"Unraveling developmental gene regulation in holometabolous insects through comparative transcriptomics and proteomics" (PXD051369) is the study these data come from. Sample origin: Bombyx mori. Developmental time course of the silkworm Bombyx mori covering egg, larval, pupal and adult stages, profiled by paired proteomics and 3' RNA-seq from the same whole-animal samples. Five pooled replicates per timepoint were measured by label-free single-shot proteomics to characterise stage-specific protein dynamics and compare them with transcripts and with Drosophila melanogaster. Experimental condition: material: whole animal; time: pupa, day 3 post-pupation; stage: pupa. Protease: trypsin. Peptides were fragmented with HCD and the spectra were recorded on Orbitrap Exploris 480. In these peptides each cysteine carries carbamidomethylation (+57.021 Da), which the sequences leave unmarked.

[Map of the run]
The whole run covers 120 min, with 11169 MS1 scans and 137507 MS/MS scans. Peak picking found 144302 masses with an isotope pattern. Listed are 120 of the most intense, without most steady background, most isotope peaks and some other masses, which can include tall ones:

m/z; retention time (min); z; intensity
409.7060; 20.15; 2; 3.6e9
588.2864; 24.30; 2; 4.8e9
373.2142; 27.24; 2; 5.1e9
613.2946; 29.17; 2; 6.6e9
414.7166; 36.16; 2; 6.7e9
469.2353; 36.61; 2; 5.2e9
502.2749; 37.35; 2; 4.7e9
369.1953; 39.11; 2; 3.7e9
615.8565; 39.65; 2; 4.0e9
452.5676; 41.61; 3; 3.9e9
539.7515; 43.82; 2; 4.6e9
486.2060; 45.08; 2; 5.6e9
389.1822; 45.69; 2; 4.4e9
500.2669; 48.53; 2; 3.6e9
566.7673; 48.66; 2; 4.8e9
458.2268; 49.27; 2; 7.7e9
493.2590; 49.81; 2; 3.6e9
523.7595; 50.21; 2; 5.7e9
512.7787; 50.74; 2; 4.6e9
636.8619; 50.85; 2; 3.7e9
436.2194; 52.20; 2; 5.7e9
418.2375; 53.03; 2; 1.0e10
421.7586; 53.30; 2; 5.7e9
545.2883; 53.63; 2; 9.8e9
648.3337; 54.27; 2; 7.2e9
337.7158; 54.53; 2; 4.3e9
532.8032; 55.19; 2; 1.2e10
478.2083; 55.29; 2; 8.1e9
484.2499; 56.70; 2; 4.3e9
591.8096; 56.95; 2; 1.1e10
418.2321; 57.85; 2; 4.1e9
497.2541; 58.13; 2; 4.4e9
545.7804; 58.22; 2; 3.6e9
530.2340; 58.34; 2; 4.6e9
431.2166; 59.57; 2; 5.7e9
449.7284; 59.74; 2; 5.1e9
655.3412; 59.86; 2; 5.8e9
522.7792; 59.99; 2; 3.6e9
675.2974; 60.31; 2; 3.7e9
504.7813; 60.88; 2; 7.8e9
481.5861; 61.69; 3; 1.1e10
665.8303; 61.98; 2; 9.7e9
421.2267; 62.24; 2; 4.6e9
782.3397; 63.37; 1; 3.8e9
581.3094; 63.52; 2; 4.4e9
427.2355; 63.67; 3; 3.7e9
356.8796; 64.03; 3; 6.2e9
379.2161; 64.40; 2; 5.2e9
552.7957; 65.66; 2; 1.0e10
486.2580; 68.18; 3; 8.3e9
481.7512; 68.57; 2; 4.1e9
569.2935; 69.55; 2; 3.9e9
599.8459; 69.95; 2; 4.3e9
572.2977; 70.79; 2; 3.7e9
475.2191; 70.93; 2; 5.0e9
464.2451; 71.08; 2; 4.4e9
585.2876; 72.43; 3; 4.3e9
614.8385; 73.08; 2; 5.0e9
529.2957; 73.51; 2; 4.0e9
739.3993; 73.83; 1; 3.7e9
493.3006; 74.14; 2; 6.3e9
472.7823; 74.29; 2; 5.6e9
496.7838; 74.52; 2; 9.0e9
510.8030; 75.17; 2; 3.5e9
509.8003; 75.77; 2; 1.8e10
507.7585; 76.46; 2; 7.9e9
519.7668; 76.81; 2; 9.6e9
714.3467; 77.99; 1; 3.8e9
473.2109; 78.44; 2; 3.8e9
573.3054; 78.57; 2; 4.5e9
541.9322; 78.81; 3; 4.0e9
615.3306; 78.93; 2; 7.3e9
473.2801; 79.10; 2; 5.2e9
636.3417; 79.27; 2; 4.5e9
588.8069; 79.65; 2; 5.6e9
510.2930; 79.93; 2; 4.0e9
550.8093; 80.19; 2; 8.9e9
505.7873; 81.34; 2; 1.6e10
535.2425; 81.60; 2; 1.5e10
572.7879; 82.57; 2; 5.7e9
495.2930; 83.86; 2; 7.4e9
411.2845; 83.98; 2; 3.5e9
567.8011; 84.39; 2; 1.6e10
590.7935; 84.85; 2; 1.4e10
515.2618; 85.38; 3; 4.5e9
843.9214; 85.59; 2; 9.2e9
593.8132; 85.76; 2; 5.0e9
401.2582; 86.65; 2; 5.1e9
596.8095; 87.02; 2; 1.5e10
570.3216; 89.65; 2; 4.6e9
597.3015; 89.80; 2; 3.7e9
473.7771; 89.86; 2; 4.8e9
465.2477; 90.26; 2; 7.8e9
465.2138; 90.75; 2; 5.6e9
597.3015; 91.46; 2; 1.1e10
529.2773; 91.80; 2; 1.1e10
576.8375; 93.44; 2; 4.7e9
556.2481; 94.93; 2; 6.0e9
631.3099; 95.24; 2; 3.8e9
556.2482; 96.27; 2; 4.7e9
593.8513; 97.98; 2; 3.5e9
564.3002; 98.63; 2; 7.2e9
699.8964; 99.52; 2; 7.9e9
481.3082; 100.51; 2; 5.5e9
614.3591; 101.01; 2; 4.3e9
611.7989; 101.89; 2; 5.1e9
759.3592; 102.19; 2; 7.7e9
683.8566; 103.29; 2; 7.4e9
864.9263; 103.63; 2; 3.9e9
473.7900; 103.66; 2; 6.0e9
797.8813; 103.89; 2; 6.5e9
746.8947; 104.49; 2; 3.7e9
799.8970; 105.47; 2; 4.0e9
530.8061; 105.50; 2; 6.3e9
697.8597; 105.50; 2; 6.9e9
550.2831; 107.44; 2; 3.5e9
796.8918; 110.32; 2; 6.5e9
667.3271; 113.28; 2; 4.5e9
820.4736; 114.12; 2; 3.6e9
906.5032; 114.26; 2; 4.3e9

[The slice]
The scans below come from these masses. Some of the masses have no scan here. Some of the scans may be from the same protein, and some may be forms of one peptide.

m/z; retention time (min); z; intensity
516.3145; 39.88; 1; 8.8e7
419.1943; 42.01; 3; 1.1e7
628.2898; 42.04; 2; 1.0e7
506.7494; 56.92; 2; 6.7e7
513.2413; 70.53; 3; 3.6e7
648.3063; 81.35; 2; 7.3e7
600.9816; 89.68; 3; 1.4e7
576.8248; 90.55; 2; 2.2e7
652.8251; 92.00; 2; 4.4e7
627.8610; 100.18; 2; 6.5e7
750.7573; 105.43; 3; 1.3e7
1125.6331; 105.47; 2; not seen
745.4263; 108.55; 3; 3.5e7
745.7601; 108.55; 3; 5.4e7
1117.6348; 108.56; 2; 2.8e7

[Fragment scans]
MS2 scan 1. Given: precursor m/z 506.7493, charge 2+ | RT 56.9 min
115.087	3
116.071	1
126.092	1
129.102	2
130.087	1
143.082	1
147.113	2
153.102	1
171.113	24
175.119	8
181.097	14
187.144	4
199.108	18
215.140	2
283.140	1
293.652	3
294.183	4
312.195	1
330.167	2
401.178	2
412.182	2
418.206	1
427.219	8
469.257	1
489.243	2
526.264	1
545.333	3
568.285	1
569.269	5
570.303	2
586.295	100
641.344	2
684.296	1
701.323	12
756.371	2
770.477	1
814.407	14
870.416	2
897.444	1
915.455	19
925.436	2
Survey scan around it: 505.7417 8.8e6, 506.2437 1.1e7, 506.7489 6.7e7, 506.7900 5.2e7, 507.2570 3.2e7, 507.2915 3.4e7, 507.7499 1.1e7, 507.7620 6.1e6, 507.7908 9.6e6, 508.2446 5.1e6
Peak assignments:
y1	175.12
y3	469.26
y4	570.30
y5	641.34
y6	756.37
y7	870.42
b2	143.08
a2	115.09
Putative peptide: AANDATFFR [90%]
Protein: Yellow-b (H9B419)

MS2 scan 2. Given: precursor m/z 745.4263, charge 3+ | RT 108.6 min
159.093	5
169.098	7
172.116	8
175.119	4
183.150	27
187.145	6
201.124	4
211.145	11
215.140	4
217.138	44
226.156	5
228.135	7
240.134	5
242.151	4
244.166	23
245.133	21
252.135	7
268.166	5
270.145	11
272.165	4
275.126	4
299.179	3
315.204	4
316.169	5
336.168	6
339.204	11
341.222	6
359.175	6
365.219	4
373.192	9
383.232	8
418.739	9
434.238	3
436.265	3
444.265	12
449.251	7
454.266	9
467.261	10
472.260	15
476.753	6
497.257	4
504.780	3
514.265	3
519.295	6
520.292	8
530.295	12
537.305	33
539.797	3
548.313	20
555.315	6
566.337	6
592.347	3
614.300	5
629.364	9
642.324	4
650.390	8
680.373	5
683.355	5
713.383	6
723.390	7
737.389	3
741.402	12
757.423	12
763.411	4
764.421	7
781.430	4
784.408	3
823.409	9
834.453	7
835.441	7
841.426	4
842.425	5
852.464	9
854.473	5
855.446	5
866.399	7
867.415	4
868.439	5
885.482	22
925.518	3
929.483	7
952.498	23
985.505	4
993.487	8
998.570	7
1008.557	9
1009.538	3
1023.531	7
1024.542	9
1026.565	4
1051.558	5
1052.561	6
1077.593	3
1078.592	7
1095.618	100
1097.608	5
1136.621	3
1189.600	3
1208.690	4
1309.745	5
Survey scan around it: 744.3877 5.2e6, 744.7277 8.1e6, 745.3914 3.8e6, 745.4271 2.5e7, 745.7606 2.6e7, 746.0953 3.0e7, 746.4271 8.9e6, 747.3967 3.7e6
Peak assignments:
y2	244.17
y3	315.20
y5	530.30
y6	629.36
y7	757.42
y8	885.48
y9	998.57
y10	1095.62
y10++	548.31
y12	1309.75
b2	245.13
b3	316.17
b4	373.19
b5	472.26
b8	741.40
b10	925.52
b11	1026.57
y2-H2O	226.16
y8-H2O++	434.24
y10-NH3	1078.59
y10-NH3++	539.80
b8-H2O	723.39
b11-H2O	1008.56
a2	217.14
a5	444.27
internal-PA	169.10
internal-IP-CO	183.15
internal-TL-CO	187.15
internal-IP	211.15
internal-TL	215.14
internal-QV	228.14
internal-IQ	242.15
internal-PAT-H2O	252.14
internal-VPA	268.17
internal-PAT	270.15
internal-PIQ	339.20
internal-LAGV	341.22
internal-PATL	383.23
internal-PATLA	454.27
internal-PIQQ	467.26
internal-PATLAT	555.32
internal-PIQQVN	680.37
Putative peptide: MLAGVPATLATIPIQQVNTAPK [99%]
Protein: Yellow-b (H9B419)

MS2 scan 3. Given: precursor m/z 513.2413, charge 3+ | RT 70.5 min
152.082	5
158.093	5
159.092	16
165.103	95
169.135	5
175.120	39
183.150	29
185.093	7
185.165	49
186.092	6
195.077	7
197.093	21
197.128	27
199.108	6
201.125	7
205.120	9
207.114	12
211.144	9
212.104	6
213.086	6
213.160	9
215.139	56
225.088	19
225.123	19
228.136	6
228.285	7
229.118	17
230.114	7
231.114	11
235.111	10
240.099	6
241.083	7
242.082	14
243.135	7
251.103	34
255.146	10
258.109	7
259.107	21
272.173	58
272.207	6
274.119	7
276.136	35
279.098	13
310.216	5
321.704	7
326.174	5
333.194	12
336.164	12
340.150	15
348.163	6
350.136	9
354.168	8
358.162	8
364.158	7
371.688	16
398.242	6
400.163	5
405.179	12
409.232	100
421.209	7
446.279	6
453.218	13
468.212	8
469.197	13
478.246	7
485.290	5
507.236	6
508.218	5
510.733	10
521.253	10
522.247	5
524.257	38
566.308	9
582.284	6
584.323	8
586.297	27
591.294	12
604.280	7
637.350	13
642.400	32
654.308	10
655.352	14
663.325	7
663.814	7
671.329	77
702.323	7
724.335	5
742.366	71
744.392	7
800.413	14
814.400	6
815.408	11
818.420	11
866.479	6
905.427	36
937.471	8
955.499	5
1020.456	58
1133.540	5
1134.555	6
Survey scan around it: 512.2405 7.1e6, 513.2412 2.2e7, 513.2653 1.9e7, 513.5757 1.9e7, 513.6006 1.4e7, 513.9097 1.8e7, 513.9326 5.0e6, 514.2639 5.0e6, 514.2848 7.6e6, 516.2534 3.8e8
Peak assignments:
y1	175.12
y2	272.17
y3	409.23
y3++	205.12
y4	524.26
y5	671.33
y5++	336.16
y6	742.37
y6++	371.69
y7	905.43
y7++	453.22
y8	1020.46
y8++	510.73
y9	1133.54
b2	276.14
b3	405.18
y1-NH3	158.09
y2-NH3	255.15
y5-NH3	654.31
b2-NH3	259.11
parent-H2O+++	507.24
internal-EID-H2O	340.15
internal-DYA	350.14
internal-EID	358.16
internal-FDH	400.16
Putative peptide: FQEIDYAFDHPR [99%]
Protein: Adenosine deaminase (ADGF, A7BEX8)

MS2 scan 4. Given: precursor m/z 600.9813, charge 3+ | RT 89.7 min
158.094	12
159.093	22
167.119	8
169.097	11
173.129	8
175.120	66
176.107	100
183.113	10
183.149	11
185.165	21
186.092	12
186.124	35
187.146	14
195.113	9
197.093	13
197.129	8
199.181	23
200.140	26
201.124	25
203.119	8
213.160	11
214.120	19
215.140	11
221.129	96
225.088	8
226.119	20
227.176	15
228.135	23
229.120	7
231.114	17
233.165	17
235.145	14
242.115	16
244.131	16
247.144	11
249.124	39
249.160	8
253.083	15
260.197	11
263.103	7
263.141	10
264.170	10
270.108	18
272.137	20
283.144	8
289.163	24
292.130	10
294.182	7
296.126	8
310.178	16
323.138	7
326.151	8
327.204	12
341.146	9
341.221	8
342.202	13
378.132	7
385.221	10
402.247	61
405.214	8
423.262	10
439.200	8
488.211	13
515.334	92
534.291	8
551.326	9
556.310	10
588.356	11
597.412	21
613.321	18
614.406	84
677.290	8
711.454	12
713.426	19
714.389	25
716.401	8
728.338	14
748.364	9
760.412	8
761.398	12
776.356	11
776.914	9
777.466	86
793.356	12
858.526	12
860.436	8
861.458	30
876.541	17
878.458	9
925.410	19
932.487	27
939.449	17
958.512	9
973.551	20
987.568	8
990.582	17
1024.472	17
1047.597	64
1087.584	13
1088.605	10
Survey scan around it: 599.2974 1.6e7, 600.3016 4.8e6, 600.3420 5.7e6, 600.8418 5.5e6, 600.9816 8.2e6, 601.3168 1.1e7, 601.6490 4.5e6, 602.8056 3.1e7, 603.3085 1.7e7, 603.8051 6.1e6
Peak assignments:
y1	175.12
y2	289.16
y3	402.25
y4	515.33
y5	614.41
y6	777.47
y7	876.54
y8	990.58
y9	1047.60
y10++	588.36
y13++	776.91
b2	249.12
b8	925.41
b9	1024.47
y1-NH3	158.09
y2-NH3	272.14
y3-NH3	385.22
y8-NH3	973.55
b2-H2O	231.11
b7-H2O	793.36
a2	221.13
internal-VI-CO	185.17
internal-KG	186.12
internal-II-CO	199.18
internal-IN-CO	200.14
internal-VI	213.16
internal-NV	214.12
internal-II	227.18
internal-IN	228.14
internal-VY-CO	235.15
internal-DK	244.13
internal-FD	263.10
internal-VY	263.14
internal-IIN	341.22
internal-FDD	378.13
Putative peptide: FTFDDKGNVYVIINR [99%]
Protein: Yellow-b (H9B419)

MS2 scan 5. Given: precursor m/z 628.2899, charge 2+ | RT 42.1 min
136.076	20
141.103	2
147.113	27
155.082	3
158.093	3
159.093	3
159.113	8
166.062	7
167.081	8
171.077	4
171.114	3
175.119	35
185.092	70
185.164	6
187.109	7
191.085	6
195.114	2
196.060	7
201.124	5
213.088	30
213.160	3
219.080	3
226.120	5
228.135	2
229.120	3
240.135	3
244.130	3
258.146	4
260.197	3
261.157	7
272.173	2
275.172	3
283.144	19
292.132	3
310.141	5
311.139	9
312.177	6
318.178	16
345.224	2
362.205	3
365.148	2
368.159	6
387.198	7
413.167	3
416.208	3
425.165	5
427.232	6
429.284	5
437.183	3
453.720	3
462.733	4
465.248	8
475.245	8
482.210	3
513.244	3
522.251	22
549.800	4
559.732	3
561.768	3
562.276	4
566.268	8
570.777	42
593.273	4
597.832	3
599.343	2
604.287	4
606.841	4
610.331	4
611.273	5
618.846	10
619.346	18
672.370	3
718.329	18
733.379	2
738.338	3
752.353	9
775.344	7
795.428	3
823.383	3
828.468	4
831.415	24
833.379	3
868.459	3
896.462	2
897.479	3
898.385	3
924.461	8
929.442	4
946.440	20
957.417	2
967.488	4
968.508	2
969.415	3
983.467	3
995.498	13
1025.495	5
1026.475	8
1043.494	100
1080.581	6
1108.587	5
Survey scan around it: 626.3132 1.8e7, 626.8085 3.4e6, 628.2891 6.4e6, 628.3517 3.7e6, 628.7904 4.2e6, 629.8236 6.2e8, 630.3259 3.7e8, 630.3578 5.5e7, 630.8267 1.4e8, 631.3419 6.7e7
Peak assignments:
y1	175.12
y2	312.18
y3	475.25
y4	604.29
y5	718.33
y6	831.42
y6++	416.21
y7	946.44
y8	1043.49
y8++	522.25
y9++	570.78
b2	213.09
b3	310.14
b4	425.17
y1-NH3	158.09
y8-NH3	1026.48
y8-H2O++	513.24
y9-H2O++	561.77
b3-H2O	292.13
a2	185.09
internal-PP	195.11
internal-DI-CO	201.12
internal-IN	228.14
internal-DI	229.12
immonium Y	136.08
Putative peptide: DPPDINEYHR [99%]
Protein: Adenosine deaminase (ADGF, A7BEX8)

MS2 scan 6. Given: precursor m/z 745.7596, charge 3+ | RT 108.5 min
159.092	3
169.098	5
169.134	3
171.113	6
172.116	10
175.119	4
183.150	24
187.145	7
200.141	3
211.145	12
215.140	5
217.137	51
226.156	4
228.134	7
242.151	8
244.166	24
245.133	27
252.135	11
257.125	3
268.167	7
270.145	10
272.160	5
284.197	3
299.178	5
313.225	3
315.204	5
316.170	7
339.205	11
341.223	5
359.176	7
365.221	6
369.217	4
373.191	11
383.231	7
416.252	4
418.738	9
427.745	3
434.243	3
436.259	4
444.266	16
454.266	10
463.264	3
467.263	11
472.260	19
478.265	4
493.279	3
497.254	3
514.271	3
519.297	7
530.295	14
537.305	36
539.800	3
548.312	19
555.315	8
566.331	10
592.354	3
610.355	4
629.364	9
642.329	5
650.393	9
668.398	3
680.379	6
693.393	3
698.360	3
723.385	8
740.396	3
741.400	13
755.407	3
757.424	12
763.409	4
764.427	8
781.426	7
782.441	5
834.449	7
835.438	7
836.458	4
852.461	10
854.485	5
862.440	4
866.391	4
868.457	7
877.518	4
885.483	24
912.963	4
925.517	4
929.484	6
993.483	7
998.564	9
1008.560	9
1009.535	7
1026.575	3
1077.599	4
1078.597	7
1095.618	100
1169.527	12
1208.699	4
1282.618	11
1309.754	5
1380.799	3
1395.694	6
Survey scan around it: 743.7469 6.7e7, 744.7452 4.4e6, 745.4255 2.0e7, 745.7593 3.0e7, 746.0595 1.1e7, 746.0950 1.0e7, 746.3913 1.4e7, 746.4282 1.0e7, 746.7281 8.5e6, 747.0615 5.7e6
Peak assignments:
y2	244.17
y3	315.20
y4	416.25
y5	530.30
y6	629.36
y7	757.42
y8	885.48
y9	998.56
y10	1095.62
y10++	548.31
y11	1208.70
y12	1309.75
y13	1380.80
b2	245.13
b3	316.17
b4	373.19
b5	472.26
b8	741.40
b9	854.49
b10	925.52
b11	1026.58
y2-H2O	226.16
y7-NH3	740.40
y8-NH3	868.46
y8-H2O++	434.24
y10-H2O	1077.60
y10-NH3	1078.60
y10-NH3++	539.80
b8-H2O	723.39
b11-H2O	1008.56
a2	217.14
a5	444.27
internal-PA	169.10
internal-IP-CO	183.15
internal-TL-CO	187.15
internal-QV-CO	200.14
internal-IP	211.15
internal-TL	215.14
internal-QV	228.13
internal-IQ	242.15
internal-PAT-H2O	252.14
internal-QQ	257.13
internal-VPA	268.17
internal-PAT	270.15
internal-PIQ	339.21
internal-VPAT	369.22
internal-PATL	383.23
internal-PATLA	454.27
internal-PIQQ	467.26
internal-PATLAT	555.32
internal-PIQQV	566.33
internal-PIQQVN	680.38
Putative peptide: MLAGVPATLATIPIQQVNTAPK as its M+1 isotope [99%]
Protein: Yellow-b (H9B419)

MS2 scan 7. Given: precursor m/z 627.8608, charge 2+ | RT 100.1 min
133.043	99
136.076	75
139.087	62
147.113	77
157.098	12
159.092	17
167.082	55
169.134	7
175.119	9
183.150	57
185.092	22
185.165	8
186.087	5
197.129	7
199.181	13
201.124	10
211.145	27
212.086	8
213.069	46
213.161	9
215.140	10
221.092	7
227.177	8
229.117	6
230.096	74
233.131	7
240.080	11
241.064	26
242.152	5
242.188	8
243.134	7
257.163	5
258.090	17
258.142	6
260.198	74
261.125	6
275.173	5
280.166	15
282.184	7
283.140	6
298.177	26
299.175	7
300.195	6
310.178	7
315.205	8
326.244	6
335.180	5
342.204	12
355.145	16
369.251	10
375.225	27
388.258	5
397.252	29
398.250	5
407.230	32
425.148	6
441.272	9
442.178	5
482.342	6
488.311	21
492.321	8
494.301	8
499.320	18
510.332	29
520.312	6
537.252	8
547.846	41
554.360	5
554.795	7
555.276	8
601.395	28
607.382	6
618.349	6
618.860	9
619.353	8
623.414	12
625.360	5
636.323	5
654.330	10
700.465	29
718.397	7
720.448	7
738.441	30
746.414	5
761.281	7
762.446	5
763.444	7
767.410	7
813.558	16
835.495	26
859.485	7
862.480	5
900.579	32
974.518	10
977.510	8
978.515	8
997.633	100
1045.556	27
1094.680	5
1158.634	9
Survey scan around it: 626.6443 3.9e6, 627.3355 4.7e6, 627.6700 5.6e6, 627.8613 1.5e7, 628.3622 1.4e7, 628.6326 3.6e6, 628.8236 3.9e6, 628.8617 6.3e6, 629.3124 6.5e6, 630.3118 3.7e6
Peak assignments:
y1	147.11
y2	260.20
y3	375.23
y4	488.31
y5	601.40
y6	700.47
y8	900.58
y9	997.63
y9++	499.32
y10	1094.68
y10++	547.85
b2	258.09
b3	355.15
b4	442.18
b6	654.33
b7	767.41
y2-H2O	242.19
b2-H2O	240.08
b5-H2O	537.25
b6-H2O	636.32
b8-H2O	862.48
b9-H2O	977.51
a1	133.04
a2	230.10
parent-H2O++	618.86
parent-NH3++	619.35
internal-PS-CO	157.10
internal-PS-H2O	167.08
internal-PS	185.09
internal-IV-CO	185.17
internal-LI-CO	199.18
internal-SI	201.12
internal-IV	213.16
internal-LI	227.18
internal-ID	229.12
internal-PSI-H2O	280.17
internal-SIV-H2O	282.18
internal-PSI	298.18
internal-SIV	300.20
internal-IVL	326.24
internal-LID	342.20
internal-VLID	441.27
internal-PPSIV	494.30
internal-PSIVL	510.33
internal-PPSIVL	607.38
internal-PSIVLI	623.41
b9-H2O isotope	978.52
Putative peptide: CPPSIVLIDLK [99%]
Protein: Yellow-b (H9B419)

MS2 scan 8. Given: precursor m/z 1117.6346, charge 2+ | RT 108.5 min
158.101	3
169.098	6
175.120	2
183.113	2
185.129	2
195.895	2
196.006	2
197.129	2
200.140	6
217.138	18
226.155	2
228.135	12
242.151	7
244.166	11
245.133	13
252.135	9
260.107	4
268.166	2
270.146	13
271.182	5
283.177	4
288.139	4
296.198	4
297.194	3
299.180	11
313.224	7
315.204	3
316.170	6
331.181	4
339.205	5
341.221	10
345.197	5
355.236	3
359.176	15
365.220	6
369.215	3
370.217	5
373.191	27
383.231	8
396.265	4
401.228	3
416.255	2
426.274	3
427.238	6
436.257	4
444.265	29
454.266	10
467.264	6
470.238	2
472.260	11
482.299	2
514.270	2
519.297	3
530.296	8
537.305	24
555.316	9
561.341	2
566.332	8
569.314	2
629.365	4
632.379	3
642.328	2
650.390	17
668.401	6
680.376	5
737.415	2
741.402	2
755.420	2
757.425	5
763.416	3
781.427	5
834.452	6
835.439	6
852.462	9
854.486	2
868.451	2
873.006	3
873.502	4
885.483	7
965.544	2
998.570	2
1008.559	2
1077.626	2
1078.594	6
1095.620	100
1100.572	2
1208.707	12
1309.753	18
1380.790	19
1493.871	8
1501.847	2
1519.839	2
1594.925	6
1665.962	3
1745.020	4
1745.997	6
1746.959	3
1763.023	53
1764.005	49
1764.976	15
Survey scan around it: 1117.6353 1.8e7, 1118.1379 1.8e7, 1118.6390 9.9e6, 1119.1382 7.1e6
The same neutral mass as scan 2, in a different charge state and at about the same time. Shared peaks include scan 2's y3, y5, y6, y7, y8, y9, y10 and y12.
Peak assignments:
y2	244.17
y3	315.20
y4	416.26
y5	530.30
y6	629.37
y7	757.43
y8	885.48
y9	998.57
y10	1095.62
y11	1208.71
y12	1309.75
y13	1380.79
y14	1493.87
y15	1594.93
y16	1665.96
y17	1763.02
b2	245.13
b3	316.17
b4	373.19
b5	472.26
b6	569.31
b8	741.40
b9	854.49
y2-H2O	226.16
y3-H2O	297.19
y8-NH3	868.45
y10-NH3	1078.59
y17-NH3	1746.00
y17-H2O++	873.01
y17-NH3++	873.50
b11-H2O	1008.56
a2	217.14
a4	345.20
a5	444.27
internal-PA	169.10
internal-LA	185.13
internal-VP	197.13
internal-QV-CO	200.14
internal-QV	228.14
internal-IQ	242.15
internal-PAT-H2O	252.14
internal-VPA	268.17
internal-PAT	270.15
internal-PIQ	339.21
internal-LAGV	341.22
internal-VPAT	369.22
internal-PATL	383.23
internal-PATLA	454.27
internal-PIQQ	467.26
internal-QQVN	470.24
internal-PATLAT	555.32
internal-PIQQV	566.33
internal-PIQQVN	680.38
Putative peptide: MLAGVPATLATIPIQQVNTAPK [99%]
Protein: Yellow-b (H9B419)

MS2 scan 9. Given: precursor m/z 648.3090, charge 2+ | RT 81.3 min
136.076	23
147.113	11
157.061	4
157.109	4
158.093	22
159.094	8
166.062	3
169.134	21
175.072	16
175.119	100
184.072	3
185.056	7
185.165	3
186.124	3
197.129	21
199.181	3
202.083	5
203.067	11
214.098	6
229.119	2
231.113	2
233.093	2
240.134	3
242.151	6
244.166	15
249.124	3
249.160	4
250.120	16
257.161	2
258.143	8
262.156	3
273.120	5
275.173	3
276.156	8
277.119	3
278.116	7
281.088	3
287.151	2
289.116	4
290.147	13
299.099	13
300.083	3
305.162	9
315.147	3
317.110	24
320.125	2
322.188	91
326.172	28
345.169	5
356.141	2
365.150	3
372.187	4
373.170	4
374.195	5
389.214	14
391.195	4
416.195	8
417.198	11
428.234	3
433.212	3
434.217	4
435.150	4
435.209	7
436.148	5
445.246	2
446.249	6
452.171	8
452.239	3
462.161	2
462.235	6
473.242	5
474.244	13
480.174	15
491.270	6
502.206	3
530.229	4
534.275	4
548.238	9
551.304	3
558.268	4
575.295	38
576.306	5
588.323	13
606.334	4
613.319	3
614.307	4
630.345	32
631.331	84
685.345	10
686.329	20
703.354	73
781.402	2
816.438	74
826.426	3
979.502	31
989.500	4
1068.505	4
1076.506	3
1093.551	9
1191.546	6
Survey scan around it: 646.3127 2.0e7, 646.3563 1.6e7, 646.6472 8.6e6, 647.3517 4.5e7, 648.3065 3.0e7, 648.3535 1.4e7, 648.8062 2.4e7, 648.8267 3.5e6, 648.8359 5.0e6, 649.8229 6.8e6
Peak assignments:
y1	175.12
y2	290.15
y3	389.21
y4	575.30
y5	703.35
y6	816.44
y7	979.50
y8	1093.55
b2	203.07
b3	317.11
b4	480.17
y1-H2O	157.11
y1-NH3	158.09
y2-NH3	273.12
y3-NH3	372.19
y4-NH3	558.27
y5-H2O	685.35
y5-NH3	686.33
b2-H2O	185.06
b3-H2O	299.10
b3-NH3	300.08
b4-H2O	462.16
a2	175.07
a3	289.12
internal-SN-H2O	184.07
internal-SN	202.08
internal-IQ	242.15
internal-NY-CO	250.12
internal-NY	278.12
internal-QW-CO	287.15
internal-QW	315.15
internal-NYI	391.20
immonium Y	136.08
immonium W	159.09
Putative peptide: DSNYIQWVDR [90%]
Protein: Yellow-b (H9B419)

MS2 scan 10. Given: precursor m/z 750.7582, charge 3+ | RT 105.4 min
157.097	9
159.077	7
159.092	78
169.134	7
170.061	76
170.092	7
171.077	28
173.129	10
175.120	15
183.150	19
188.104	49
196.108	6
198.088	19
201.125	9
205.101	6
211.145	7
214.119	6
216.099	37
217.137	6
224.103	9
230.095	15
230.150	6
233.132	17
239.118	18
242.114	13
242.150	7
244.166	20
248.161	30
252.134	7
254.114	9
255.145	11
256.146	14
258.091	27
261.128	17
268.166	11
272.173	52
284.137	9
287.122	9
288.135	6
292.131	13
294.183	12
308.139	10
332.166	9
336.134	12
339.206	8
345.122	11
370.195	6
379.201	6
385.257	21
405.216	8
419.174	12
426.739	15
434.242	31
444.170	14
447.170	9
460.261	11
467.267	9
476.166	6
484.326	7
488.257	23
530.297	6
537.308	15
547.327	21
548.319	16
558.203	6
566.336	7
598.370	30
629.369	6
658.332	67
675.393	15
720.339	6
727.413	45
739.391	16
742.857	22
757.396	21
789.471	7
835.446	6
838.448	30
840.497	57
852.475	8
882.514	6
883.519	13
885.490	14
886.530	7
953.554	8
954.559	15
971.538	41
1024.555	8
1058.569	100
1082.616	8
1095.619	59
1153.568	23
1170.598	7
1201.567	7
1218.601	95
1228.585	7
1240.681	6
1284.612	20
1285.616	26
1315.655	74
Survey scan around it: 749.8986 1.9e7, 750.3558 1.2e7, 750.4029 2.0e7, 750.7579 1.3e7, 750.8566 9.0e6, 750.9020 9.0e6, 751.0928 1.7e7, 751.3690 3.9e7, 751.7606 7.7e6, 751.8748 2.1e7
Relative to scan 2, this peptide measures about 16.00 Da heavier. Recurring here: that scan's y2, y5, y6, y8, y10 and y10++. Shifted by that mass: that scan's b2 to 261.13, b3 to 332.17, b5 to 488.26, b8 to 757.40.
Peak assignments:
y2	244.17
y5	530.30
y6	629.37
y8	885.49
y10	1095.62
y10++	548.32
b2	261.13
b3	332.17
b5	488.26
b8	757.40
y8-H2O++	434.24
b3-CH4SO	268.17
b8-H2O	739.39
b9-H2O	852.48
b11-H2O	1024.56
a2	233.13
a5	460.26
Putative peptide: M(+15.99)LAGVPATLATIPIQQVNTAPK [90%]
Protein: Yellow-b (H9B419)
Likely interfering peptide: WPCSMLENVLPR, charge 2, m/z 751.37; its peaks: y1 175.12, y2 272.17, y3 385.26, b3 444.17, y4 484.33, y5 598.37, y6 727.41, y7 840.50, y8 971.54, y9 1058.57, y10 1218.60, y11 1315.66

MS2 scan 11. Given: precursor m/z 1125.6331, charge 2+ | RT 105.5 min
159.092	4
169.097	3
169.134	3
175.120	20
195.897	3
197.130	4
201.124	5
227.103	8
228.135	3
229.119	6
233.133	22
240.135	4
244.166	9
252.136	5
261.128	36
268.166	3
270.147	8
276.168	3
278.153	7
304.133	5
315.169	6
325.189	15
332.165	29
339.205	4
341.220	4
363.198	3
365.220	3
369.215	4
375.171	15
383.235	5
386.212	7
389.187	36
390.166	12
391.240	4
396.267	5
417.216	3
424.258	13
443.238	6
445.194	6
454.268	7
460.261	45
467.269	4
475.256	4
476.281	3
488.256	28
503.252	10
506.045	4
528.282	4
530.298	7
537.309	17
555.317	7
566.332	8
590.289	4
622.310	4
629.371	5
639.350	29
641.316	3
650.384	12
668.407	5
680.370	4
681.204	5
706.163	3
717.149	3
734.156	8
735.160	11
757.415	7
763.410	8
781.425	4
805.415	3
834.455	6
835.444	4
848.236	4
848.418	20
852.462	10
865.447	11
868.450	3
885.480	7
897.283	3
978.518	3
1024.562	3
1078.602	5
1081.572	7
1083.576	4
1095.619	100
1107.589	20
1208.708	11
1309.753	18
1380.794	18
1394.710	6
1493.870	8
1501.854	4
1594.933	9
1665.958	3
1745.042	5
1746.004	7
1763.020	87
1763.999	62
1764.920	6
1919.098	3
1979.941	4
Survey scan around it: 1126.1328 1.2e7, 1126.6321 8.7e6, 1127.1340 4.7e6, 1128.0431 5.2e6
The same neutral mass as scan 10, in a different charge state and at about the same time. The peaks in common include scan 10's b2, b3, b5, y2, y5, y6, y8 and y10.
Peak assignments:
y2	244.17
y5	530.30
y6	629.37
y7	757.42
y8	885.48
y10	1095.62
y11	1208.71
y12	1309.75
y13	1380.79
y14	1493.87
y15	1594.93
y16	1665.96
y17	1763.02
y19	1919.10
b2	261.13
b3	332.17
b4	389.19
b5	488.26
y8-NH3	868.45
y10-NH3	1078.60
y17-NH3	1746.00
b2-CH4SO	197.13
b3-CH4SO	268.17
b4-CH4SO	325.19
b5-CH4SO	424.26
b9-H2O	852.46
b11-H2O	1024.56
a2	233.13
a5	460.26
internal-PA	169.10
internal-QV	228.14
internal-PAT-H2O	252.14
internal-PAT	270.15
internal-VNT	315.17
internal-PIQ	339.21
internal-LAGV	341.22
internal-VPAT	369.22
internal-PATLA	454.27
internal-PATLAT	555.32
internal-PIQQV	566.33
Putative peptide: M(+15.99)LAGVPATLATIPIQQVNTAPK [99%]
Protein: Yellow-b (H9B419)

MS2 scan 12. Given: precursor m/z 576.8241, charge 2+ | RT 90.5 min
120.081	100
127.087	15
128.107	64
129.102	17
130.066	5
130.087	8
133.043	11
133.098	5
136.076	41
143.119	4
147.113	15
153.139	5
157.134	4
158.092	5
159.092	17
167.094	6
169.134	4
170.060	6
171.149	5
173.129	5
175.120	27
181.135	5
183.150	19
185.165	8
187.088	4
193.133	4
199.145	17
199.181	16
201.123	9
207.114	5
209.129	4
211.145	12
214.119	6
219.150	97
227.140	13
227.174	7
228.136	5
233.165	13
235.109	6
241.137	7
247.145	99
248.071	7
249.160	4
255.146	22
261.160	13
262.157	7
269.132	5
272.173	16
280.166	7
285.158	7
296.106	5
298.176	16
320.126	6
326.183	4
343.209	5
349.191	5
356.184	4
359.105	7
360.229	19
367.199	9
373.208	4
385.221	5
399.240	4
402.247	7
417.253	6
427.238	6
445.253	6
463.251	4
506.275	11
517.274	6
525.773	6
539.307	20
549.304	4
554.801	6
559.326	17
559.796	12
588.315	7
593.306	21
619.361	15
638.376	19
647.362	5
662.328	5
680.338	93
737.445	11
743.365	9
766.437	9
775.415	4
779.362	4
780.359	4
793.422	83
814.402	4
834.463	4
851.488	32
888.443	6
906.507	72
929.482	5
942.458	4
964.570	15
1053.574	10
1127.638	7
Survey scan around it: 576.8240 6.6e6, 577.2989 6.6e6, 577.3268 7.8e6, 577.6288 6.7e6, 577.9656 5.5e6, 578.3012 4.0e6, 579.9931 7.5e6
Peak assignments:
y1	175.12
y2	272.17
y3	343.21
y4	506.28
y5	593.31
y6	680.34
y7	793.42
y8	906.51
y9	1053.57
b2	247.15
b3	360.23
y1-NH3	158.09
y2-NH3	255.15
y3-NH3	326.18
y6-H2O	662.33
y7-H2O	775.42
a2	219.15
internal-LS-CO	173.13
internal-LS	201.12
internal-YA-CO	207.11
internal-FL-CO	233.17
internal-YA	235.11
internal-FL	261.16
immonium F	120.08
immonium Y	136.08
Putative peptide: VFLLSSYAPR [99%]
Protein: Nucleolar protein 10 (A0A8R2QS21)

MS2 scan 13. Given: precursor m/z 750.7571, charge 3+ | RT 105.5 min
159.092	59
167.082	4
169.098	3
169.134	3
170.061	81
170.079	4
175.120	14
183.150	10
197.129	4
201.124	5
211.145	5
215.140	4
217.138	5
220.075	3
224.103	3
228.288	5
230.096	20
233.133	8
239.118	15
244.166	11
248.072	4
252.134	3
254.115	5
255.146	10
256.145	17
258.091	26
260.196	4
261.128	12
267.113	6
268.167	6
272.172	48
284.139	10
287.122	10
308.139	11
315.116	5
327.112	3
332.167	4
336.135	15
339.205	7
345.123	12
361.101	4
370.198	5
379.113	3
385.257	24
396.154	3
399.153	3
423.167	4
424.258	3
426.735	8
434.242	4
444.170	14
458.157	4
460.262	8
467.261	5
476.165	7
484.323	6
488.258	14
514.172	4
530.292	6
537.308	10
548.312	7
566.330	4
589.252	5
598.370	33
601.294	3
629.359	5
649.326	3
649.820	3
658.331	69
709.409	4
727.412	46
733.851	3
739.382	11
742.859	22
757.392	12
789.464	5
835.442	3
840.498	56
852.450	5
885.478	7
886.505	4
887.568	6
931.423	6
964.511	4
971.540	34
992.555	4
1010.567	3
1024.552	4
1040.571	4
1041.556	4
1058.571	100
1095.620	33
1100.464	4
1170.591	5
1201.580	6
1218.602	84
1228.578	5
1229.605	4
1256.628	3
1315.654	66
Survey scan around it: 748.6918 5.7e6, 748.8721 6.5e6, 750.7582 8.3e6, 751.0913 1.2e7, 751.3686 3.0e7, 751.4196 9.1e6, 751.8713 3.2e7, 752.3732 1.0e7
The same neutral mass as scan 11, in a different charge state and at about the same time. Recurring here: that scan's b2, b3, b5, y2, y5, y6, y8 and y10.
Peak assignments:
y2	244.17
y5	530.29
y6	629.36
y8	885.48
y10	1095.62
y10++	548.31
b2	261.13
b3	332.17
b5	488.26
b8	757.39
y8-H2O++	434.24
y15-NH3++	789.46
b2-CH4SO	197.13
b3-CH4SO	268.17
b5-CH4SO	424.26
b8-H2O	739.38
b11-H2O	1024.55
a2	233.13
a5	460.26
Putative peptide: M(+15.99)LAGVPATLATIPIQQVNTAPK [90%]
Protein: Yellow-b (H9B419)
Likely interfering peptide: WPCSMLENVLPR, charge 2, m/z 751.37; its peaks: y1 175.12, y2 272.17, b2 284.14, y3 385.26, b3 444.17, y4 484.32, y5 598.37, y6 727.41, y7 840.50, y8 971.54, y9 1058.57, y10 1218.60, y11 1315.65

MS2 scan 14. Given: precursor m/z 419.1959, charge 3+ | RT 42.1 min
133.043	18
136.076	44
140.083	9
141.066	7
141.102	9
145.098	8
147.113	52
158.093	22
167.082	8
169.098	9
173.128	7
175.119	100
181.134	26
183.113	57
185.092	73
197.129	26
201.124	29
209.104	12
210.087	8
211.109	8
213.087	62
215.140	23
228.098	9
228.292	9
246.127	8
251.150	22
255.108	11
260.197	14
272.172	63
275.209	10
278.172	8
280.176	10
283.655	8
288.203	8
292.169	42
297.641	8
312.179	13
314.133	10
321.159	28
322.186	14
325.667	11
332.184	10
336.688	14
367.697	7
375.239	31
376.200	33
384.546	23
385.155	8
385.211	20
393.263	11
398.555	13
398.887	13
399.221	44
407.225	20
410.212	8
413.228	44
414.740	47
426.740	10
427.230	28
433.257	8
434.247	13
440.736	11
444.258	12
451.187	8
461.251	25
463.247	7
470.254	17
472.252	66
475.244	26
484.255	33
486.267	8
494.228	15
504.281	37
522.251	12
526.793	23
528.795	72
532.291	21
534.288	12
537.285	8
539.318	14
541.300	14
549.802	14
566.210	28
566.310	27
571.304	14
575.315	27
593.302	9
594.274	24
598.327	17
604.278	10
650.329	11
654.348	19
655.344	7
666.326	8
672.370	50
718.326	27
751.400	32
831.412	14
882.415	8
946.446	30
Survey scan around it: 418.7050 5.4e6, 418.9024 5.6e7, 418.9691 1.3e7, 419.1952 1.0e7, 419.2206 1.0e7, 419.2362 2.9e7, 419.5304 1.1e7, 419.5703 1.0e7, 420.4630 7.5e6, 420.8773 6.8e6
The same neutral mass as scan 5, in a different charge state and at about the same time. Recurring here: that scan's y1, y2, y3, y4, y5, y6, y7 and y8++.
Peak assignments:
y1	175.12
y2	312.18
y3	475.24
y4	604.28
y5	718.33
y6	831.41
y7	946.45
y8++	522.25
b2	213.09
y1-NH3	158.09
a2	185.09
immonium Y	136.08
Putative peptide: DPPDINEYHR [99%]
Protein: Adenosine deaminase (ADGF, A7BEX8)

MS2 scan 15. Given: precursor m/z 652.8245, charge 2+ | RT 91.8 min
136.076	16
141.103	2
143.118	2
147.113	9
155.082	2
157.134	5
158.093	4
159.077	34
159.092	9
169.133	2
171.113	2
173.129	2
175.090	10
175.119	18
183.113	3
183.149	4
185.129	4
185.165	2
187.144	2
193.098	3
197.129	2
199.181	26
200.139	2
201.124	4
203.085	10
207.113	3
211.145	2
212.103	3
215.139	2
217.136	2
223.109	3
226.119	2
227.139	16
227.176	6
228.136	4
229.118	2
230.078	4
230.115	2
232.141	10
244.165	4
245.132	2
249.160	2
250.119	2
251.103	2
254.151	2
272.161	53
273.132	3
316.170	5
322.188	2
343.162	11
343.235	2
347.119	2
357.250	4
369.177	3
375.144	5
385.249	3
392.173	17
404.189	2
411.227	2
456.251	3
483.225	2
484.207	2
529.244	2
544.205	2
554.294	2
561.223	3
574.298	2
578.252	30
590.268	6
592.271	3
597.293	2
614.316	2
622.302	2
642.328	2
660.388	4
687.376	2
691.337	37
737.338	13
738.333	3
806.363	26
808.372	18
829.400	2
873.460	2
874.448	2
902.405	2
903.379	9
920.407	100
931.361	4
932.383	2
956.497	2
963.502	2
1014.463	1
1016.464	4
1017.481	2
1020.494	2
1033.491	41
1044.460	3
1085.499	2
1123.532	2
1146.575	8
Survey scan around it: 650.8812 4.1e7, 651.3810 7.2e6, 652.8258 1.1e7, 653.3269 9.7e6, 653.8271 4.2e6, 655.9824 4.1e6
Peak assignments:
y1	175.12
y2	232.14
y3	392.17
y4	578.25
y5	691.34
y6	806.36
y7	920.41
y8	1033.49
y9	1146.58
b2	159.08
b3	272.16
b4	385.25
b6	614.32
y1-NH3	158.09
y3-NH3	375.14
y4-NH3	561.22
y7-NH3	903.38
y8-NH3	1016.46
b3-H2O	254.15
b6-NH3	597.29
a3	244.17
a4	357.25
internal-AL-CO	157.13
internal-AL	185.13
internal-LI-CO	199.18
internal-IN-CO	200.14
internal-DL-CO	201.12
internal-LI	227.18
internal-IN	228.14
internal-DL	229.12
internal-ND	230.08
internal-IND	343.16
internal-WC	347.12
internal-NDLW	529.24
immonium W	159.09
Putative peptide: SALINDLWCGR [90%]
Protein: C-type lectin 10 (100329157, D2X2F6)

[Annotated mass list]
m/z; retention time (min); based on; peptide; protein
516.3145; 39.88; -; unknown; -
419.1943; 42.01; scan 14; DPPDINEYHR; ADGF
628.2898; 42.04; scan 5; DPPDINEYHR; ADGF
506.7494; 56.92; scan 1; AANDATFFR; Yellow-b (H9B419)
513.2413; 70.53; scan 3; FQEIDYAFDHPR; ADGF
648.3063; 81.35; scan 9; DSNYIQWVDR; Yellow-b (H9B419)
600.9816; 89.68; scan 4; FTFDDKGNVYVIINR; Yellow-b (H9B419)
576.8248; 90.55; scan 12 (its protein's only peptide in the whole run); VFLLSSYAPR; Nucleolar protein 10 (A0A8R2QS21) (rests on one peptide)
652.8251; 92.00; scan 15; SALINDLWCGR; C-type lectin 10 (D2X2F6)
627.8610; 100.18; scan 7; CPPSIVLIDLK; Yellow-b (H9B419)
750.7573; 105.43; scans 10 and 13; M(+15.99)LAGVPATLATIPIQQVNTAPK; Yellow-b (H9B419)
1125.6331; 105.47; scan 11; M(+15.99)LAGVPATLATIPIQQVNTAPK; Yellow-b (H9B419)
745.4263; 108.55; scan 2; MLAGVPATLATIPIQQVNTAPK; Yellow-b (H9B419)
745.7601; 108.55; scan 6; MLAGVPATLATIPIQQVNTAPK as its M+1 isotope; Yellow-b (H9B419)
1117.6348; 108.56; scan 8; MLAGVPATLATIPIQQVNTAPK; Yellow-b (H9B419)

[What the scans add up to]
- Scans 1, 2, 4, 6, 7, 8, 9, 10, 11 and 13: 5 peptides of Yellow-b (H9B419). These scans cover residues 93-114, 165-175, 244-252 and 369-393 of its 457 residues.
- Scans 3, 5 and 14: 2 peptides of Adenosine deaminase (ADGF, A7BEX8). These scans cover residues 17-26 and 62-73 of its 501 residues.